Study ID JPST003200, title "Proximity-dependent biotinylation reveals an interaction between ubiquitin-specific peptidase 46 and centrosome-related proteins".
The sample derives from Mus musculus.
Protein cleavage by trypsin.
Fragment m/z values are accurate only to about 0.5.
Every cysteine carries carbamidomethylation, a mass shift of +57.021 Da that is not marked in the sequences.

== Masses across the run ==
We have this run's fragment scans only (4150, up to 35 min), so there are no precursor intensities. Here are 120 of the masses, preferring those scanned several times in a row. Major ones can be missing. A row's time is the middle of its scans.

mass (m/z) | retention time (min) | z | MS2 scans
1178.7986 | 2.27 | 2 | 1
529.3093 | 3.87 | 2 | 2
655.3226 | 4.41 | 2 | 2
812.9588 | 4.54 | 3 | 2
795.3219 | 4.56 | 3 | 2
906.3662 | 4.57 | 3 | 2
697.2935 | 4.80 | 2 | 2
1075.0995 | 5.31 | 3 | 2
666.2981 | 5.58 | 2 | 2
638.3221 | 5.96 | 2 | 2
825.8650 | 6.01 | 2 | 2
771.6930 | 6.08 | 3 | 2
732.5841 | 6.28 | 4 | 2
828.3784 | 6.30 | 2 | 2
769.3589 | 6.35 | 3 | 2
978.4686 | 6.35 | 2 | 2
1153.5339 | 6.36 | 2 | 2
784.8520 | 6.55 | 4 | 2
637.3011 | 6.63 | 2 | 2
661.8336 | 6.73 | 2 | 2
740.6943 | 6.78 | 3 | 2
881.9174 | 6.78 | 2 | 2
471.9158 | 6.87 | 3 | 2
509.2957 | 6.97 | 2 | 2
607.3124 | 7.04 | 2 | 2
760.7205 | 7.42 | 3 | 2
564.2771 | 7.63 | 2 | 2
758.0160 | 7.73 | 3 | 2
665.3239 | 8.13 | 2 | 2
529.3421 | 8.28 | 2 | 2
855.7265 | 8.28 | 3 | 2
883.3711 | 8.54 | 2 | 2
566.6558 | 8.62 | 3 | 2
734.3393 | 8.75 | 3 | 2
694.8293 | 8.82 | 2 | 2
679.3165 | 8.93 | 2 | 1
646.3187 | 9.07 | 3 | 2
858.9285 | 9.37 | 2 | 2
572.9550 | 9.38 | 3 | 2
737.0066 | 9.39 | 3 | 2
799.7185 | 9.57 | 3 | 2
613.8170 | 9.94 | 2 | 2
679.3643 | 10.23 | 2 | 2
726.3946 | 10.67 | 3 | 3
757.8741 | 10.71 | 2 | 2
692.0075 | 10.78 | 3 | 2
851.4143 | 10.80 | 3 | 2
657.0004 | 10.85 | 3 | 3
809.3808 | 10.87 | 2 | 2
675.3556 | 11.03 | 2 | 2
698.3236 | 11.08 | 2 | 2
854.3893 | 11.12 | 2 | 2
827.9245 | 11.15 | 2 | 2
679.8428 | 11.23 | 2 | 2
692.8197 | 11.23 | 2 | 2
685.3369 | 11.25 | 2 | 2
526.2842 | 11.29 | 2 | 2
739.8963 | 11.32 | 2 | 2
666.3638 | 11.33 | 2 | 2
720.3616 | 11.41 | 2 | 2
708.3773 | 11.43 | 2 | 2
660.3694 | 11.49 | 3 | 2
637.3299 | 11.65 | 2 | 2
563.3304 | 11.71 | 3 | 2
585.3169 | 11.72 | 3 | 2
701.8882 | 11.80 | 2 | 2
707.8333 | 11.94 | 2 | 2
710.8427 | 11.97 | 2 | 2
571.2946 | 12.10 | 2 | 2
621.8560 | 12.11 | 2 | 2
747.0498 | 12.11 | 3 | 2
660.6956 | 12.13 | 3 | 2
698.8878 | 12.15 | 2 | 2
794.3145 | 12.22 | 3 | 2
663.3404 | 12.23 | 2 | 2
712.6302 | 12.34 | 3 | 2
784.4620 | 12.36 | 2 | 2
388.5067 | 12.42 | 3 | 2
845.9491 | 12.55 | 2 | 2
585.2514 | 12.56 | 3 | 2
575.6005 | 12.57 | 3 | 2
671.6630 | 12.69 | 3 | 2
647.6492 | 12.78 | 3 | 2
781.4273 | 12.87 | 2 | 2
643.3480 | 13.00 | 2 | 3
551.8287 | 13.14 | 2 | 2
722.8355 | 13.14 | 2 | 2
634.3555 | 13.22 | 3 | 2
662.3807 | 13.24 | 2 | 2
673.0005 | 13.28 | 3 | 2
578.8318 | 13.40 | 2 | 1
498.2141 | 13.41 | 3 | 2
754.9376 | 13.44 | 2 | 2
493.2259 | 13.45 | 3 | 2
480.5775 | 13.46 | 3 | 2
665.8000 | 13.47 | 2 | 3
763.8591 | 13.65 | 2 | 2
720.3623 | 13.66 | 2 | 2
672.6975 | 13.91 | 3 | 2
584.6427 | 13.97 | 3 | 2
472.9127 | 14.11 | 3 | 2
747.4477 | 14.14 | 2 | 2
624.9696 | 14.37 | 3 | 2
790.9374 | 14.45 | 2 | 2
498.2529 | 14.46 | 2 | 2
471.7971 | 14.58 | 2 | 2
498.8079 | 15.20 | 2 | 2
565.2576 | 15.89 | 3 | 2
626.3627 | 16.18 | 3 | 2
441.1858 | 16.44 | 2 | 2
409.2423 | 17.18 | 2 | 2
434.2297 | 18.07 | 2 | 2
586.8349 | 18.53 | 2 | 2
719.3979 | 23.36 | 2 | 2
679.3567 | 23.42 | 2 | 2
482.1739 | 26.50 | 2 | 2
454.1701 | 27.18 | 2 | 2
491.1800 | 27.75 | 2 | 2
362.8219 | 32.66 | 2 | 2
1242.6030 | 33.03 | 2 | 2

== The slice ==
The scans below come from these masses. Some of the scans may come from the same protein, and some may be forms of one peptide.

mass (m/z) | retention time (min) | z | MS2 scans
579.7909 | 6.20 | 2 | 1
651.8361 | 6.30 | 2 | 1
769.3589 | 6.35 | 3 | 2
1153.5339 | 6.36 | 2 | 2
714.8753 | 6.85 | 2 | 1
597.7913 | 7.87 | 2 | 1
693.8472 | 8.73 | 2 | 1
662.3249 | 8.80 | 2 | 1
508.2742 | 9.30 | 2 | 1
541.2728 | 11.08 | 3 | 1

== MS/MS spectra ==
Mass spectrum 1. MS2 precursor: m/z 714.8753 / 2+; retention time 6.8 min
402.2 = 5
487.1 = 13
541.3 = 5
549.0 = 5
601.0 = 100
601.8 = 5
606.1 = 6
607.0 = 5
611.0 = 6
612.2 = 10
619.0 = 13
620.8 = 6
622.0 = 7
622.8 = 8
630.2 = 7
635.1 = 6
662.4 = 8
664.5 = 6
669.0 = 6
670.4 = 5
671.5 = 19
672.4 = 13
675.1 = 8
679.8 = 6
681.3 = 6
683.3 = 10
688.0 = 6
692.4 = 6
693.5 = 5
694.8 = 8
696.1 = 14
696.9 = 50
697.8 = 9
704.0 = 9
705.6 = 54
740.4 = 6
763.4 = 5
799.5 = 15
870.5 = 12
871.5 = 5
Assignments: [(541.3, "b6-H2O"), (612.2, "b7-H2O"), (671.5, "y6"), (705.6, "p-H2O++"), (740.4, "b9-H2O"), (799.5, "y8"), (870.5, "y9"), (871.5, "y9 isotope")]
Interpretation: AETGTVAGAPVSVNR
P(correct): 90%
Source protein: Beta-gamma crystallin domain containing 3 (Crybg3, A0A338P6N4)

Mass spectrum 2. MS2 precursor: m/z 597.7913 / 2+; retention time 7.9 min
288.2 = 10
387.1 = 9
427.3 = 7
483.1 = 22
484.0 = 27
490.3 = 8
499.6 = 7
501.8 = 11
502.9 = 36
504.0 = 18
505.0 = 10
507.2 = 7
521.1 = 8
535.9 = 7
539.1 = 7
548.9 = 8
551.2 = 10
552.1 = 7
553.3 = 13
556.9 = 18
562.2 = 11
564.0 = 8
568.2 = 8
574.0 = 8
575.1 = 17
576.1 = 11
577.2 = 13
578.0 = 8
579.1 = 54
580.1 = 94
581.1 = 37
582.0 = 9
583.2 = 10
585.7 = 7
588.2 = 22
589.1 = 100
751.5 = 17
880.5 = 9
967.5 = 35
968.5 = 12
Assignments: [(288.2, "y2"), (427.3, "b4-NH3"), (490.3, "y4"), (589.1, "p-H2O++"), (751.5, "y6"), (880.5, "y7"), (967.5, "y8"), (968.5, "y8 isotope")]
Interpretation: INSEFNSDLR
P(correct): 99%
Source protein: Centrosome-associated protein ALMS1 (Alms1, Q8K4E0)

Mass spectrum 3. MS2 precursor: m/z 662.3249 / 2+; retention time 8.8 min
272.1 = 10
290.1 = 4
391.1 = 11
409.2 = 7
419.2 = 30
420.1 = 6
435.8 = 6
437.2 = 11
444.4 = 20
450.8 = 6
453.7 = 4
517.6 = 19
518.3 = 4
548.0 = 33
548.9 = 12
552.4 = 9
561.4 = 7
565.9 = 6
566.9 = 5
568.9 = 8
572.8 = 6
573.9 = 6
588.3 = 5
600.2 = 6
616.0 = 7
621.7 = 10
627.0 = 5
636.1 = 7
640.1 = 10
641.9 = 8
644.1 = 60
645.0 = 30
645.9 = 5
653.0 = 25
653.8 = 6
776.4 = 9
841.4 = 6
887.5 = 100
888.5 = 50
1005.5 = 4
Assignments: [(272.1, "b3-H2O"), (290.1, "b3"), (409.2, "a4"), (419.2, "b4-H2O"), (420.1, "b4-H2O isotope"), (437.2, "b4"), (444.4, "y8++"), (517.6, "y9++"), (548.0, "y5"), (548.9, "y5 isotope"), (552.4, "y10-H2O++"), (561.4, "y10++"), (776.4, "b7"), (887.5, "y8"), (888.5, "y8 isotope"), (1005.5, "b9")]
Interpretation: SDSFPLETQTAK
P(correct): 90%
Source protein: Beta-gamma crystallin domain containing 3 (Crybg3, A0A338P6N4)

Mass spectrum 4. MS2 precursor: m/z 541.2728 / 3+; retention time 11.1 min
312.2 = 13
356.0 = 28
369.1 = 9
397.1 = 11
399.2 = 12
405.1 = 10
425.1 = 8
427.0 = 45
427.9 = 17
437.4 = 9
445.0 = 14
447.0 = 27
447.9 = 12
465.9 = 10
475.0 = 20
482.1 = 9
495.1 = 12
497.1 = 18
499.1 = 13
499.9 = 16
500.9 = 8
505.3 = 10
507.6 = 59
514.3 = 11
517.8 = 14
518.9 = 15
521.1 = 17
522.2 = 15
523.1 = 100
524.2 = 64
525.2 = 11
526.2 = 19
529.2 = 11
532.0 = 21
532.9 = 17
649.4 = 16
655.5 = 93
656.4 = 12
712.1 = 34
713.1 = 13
Assignments: [(312.2, "y2 or b3"), (399.2, "y3"), (499.1, "y8++"), (507.6, "y13+++"), (649.4, "y5"), (655.5, "y11++ or b12++"), (712.1, "y12++")]
Interpretation: TPLPSEFSLSYSHR with an M+1 precursor
P(correct): 75%
Source protein: Centrosome-associated protein ALMS1 (Alms1, Q8K4E0), if the peptide is right

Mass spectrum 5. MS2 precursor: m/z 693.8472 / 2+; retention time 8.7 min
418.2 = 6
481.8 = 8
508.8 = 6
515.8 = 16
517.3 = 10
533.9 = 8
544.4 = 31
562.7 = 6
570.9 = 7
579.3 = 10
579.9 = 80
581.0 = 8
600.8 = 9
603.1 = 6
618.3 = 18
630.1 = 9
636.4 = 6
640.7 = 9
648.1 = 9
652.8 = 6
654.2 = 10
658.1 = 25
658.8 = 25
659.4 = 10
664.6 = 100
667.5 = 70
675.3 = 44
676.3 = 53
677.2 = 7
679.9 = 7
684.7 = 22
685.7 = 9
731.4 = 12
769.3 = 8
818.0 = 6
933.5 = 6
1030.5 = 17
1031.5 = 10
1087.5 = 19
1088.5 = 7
Assignments: [(418.2, "y3"), (515.8, "y9++"), (517.3, "y4"), (544.4, "y10++"), (570.9, "y11-H2O++"), (579.9, "y11++"), (618.3, "y5"), (636.4, "y12++"), (684.7, "p-H2O++"), (731.4, "y6"), (769.3, "b8"), (933.5, "y8"), (1030.5, "y9"), (1031.5, "y9 isotope"), (1087.5, "y10"), (1088.5, "y10 isotope")]
Interpretation: DLAGPSDITVQDR
P(correct): 99%
Source protein: Centrosome-associated protein ALMS1 (Alms1, Q8K4E0)

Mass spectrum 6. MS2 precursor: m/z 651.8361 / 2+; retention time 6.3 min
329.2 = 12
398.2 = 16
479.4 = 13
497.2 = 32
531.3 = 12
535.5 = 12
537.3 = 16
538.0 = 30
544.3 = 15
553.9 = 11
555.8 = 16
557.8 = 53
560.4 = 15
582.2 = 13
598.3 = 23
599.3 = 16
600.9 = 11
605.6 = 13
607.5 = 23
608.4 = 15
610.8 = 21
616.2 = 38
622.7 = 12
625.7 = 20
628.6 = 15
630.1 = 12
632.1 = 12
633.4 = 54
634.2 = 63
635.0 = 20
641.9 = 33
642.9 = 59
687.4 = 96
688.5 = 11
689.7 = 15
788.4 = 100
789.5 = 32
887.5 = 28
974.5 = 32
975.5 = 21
Assignments: [(329.2, "b3"), (398.2, "b4-H2O"), (497.2, "b5-H2O"), (544.3, "y10++"), (598.3, "b6-H2O"), (616.2, "b6"), (642.9, "p-H2O++"), (687.4, "y6"), (688.5, "y6 isotope"), (788.4, "y7"), (789.5, "y7 isotope"), (887.5, "y8"), (974.5, "y9"), (975.5, "y9 isotope")]
Interpretation: NTLSVTPTGQER
P(correct): 90%
Source protein: Transcription factor HIVEP2 (Hivep2, Q3UHF7)

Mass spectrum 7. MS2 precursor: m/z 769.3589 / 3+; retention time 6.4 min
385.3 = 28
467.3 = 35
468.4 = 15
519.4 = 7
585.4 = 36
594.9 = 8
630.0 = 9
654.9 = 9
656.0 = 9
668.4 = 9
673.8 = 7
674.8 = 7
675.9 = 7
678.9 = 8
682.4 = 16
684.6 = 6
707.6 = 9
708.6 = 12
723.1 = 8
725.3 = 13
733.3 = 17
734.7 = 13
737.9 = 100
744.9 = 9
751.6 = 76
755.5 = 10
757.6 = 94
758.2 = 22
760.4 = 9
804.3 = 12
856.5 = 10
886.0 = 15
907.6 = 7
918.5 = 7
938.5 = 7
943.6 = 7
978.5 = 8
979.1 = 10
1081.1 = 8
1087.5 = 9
Assignments: [(385.3, "y7++"), (519.4, "y5"), (594.9, "y12++"), (630.0, "b13-H2O++"), (682.4, "y6"), (751.6, "y15++"), (760.4, "b16-H2O++"), (804.3, "b8"), (856.5, "y8"), (918.5, "b9"), (943.6, "y9"), (978.5, "b20-H2O++"), (1087.5, "y11")]
Interpretation: ISGSTEQTNVTTGSSSSYSVGEK
P(correct): 90%
Source protein: Centrosome-associated protein ALMS1 (Alms1, Q8K4E0)

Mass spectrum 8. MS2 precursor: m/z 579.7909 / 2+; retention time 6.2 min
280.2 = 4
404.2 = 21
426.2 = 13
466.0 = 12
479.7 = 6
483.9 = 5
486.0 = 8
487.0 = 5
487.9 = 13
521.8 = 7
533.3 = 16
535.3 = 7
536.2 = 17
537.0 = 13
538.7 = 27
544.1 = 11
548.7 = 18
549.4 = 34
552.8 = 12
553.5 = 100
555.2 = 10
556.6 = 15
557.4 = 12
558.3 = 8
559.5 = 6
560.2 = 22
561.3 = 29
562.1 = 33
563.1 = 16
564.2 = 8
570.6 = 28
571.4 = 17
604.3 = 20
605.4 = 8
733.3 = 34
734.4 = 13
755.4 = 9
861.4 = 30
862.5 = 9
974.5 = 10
Assignments: [(280.2, "b3-H2O"), (404.2, "y4"), (426.2, "b4"), (487.9, "y9++"), (533.3, "y5"), (536.2, "y10++"), (555.2, "b5"), (570.6, "p-H2O++"), (604.3, "y6"), (605.4, "y6 isotope"), (733.3, "y7"), (734.4, "y7 isotope"), (755.4, "b7"), (861.4, "y8"), (862.5, "y8 isotope"), (974.5, "y9")]
Interpretation: SPLQEAEGTAR
P(correct): 99%
Source protein: Centrosome-associated protein ALMS1 (Alms1, Q8K4E0)

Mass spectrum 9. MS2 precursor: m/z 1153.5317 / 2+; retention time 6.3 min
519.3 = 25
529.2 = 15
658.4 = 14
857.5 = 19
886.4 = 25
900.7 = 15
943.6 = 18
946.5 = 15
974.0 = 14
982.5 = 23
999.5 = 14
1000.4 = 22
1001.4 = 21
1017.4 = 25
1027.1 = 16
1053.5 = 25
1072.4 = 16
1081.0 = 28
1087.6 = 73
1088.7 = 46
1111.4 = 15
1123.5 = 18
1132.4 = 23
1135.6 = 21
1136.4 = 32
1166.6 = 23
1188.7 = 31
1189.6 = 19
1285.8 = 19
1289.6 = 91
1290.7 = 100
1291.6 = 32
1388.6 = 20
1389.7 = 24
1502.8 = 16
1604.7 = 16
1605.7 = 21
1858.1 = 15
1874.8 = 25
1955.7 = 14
Assignments: [(519.3, "y5"), (857.5, "y17-H2O++"), (999.5, "b10-H2O"), (1000.4, "b10-NH3"), (1017.4, "b10"), (1053.5, "y21++"), (1087.6, "y11"), (1088.7, "y11 isotope"), (1188.7, "y12"), (1189.6, "y12 isotope"), (1289.6, "y13"), (1388.6, "y14"), (1502.8, "y15"), (1874.8, "b19")]
Interpretation: ISGSTEQTNVTTGSSSSYSVGEK
P(correct): 90%
Source protein: Centrosome-associated protein ALMS1 (Alms1, Q8K4E0)

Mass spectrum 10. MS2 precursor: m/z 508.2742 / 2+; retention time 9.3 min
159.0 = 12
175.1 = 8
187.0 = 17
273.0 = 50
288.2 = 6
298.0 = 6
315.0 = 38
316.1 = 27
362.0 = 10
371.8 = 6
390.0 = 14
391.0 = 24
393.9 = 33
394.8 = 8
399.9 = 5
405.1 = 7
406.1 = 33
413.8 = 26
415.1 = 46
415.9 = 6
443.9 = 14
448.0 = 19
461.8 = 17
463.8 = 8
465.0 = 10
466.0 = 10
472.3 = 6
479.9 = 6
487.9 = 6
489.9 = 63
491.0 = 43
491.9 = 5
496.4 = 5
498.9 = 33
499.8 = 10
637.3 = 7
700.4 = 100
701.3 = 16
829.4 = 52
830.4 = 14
Assignments: [(159.0, "a2"), (175.1, "y1"), (187.0, "b2"), (298.0, "b3-H2O"), (316.1, "b3"), (415.1, "y7++"), (465.0, "y8++"), (472.3, "a5"), (498.9, "p-H2O++"), (700.4, "y6"), (701.3, "y6 isotope"), (829.4, "y7"), (830.4, "y7 isotope")]
Interpretation: SVEPSDLIR
P(correct): 99%
Source protein: Centrosome-associated protein ALMS1 (Alms1, Q8K4E0)

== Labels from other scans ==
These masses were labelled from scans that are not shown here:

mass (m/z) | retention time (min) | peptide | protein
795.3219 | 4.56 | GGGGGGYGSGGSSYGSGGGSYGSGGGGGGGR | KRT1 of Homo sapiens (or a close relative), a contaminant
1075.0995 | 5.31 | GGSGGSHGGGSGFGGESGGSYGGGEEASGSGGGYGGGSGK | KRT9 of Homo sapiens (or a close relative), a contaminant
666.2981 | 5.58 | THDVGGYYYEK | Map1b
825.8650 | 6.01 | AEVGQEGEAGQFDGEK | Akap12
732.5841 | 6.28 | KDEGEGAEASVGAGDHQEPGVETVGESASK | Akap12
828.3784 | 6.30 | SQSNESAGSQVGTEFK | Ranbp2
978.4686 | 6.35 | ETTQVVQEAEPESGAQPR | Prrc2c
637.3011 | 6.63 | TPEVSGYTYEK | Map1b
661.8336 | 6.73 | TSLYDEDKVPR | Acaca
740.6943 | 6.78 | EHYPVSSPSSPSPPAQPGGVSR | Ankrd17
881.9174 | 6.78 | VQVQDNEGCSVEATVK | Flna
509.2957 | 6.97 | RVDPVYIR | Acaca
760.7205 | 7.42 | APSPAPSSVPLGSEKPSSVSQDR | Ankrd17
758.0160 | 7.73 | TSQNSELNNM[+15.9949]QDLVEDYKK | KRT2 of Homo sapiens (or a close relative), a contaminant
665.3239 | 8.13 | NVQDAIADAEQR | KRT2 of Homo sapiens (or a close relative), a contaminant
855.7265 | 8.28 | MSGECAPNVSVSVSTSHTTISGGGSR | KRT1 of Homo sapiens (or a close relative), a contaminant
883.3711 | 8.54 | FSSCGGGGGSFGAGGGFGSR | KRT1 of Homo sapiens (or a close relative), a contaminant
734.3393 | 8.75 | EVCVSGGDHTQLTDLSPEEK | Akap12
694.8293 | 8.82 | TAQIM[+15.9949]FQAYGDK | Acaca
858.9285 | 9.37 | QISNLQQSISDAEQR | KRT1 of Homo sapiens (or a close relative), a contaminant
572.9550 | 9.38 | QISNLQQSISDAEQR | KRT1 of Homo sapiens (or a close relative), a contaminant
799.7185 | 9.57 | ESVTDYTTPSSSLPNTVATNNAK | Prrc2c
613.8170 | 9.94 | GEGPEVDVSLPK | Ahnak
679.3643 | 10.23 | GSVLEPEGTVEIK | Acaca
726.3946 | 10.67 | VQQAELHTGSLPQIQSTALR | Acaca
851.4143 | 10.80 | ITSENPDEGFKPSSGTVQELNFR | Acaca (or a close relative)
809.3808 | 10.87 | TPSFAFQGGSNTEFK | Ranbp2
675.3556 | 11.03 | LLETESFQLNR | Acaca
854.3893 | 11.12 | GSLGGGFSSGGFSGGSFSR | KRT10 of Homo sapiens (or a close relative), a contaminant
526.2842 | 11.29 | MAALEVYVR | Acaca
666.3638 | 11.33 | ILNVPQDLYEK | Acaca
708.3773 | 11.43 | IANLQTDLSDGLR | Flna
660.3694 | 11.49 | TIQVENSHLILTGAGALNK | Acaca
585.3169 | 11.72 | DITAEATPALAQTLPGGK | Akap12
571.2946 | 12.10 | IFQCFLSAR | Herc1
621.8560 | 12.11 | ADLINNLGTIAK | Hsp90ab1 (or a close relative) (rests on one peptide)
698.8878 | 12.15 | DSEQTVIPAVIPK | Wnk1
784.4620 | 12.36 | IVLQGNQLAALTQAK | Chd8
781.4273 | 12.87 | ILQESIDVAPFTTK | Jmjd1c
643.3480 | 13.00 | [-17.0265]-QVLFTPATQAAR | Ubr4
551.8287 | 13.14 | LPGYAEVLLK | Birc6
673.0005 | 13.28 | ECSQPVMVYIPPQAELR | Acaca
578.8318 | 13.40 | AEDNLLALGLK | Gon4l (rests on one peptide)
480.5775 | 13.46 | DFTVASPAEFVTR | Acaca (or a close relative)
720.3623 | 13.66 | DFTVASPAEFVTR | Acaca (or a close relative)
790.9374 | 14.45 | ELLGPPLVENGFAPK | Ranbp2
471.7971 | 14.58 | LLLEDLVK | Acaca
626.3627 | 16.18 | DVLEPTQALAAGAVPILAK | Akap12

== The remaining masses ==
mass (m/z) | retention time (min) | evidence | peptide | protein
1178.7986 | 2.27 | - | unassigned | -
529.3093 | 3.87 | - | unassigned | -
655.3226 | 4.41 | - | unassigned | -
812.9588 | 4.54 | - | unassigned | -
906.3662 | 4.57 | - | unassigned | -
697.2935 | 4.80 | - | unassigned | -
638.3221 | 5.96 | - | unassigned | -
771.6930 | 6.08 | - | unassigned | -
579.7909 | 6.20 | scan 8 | SPLQEAEGTAR | Alms1
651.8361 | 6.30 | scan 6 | NTLSVTPTGQER | Hivep2
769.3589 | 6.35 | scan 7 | ISGSTEQTNVTTGSSSSYSVGEK | Alms1
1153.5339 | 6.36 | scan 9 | ISGSTEQTNVTTGSSSSYSVGEK | Alms1
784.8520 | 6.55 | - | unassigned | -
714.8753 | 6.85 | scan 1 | AETGTVAGAPVSVNR | Crybg3
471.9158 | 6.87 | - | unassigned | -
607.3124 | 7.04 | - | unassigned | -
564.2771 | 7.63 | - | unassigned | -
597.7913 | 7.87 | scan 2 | INSEFNSDLR | Alms1
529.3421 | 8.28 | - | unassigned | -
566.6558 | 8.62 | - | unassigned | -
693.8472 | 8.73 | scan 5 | DLAGPSDITVQDR | Alms1
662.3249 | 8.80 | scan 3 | SDSFPLETQTAK | Crybg3
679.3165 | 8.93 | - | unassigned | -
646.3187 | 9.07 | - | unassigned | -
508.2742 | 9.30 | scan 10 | SVEPSDLIR | Alms1
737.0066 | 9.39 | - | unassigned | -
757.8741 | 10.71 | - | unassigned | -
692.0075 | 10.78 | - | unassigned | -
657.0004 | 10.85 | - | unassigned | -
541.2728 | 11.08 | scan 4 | TPLPSEFSLSYSHR with an M+1 precursor (uncertain) | Alms1, if the peptide is right
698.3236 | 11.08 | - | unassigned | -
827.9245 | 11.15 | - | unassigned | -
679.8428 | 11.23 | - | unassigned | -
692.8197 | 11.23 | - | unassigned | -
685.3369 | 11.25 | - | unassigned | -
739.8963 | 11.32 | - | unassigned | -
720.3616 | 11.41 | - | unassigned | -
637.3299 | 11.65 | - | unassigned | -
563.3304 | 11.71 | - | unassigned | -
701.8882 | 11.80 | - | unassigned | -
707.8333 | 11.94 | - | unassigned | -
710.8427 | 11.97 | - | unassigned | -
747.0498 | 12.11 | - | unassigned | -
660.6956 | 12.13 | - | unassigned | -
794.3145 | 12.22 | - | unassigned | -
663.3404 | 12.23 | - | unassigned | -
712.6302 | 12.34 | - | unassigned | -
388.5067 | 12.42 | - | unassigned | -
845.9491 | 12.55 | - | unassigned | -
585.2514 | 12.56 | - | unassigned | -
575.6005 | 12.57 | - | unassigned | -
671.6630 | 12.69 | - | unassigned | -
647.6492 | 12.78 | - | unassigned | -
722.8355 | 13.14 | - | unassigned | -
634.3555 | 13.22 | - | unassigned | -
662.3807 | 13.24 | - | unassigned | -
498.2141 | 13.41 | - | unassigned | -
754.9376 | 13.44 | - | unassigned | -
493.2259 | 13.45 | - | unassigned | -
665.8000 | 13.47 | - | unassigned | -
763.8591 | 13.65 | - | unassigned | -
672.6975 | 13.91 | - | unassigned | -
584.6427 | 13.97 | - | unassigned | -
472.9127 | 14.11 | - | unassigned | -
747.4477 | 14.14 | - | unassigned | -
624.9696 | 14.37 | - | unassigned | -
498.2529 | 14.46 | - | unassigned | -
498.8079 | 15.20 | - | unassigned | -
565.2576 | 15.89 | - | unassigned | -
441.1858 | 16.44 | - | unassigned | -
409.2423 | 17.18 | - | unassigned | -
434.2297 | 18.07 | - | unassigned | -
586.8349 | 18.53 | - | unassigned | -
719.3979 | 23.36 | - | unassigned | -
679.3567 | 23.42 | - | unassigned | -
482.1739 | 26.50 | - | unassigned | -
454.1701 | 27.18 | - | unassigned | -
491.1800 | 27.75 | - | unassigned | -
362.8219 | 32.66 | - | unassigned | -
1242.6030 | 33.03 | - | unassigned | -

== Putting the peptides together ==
- Scans 1 and 3: 2 peptides of Beta-gamma crystallin domain containing 3 (Crybg3, A0A338P6N4). These scans cover residues 788-799 and 1135-1149 of its 2952 residues.
- Scans 2, 5, 7, 8, 9 and 10: 5 peptides of Centrosome-associated protein ALMS1 (Alms1, Q8K4E0). These scans cover residues 890-912, 1520-1530, 1762-1770, 2212-2221 and 2526-2538 of its 3251 residues. Scan 4 may belong here too.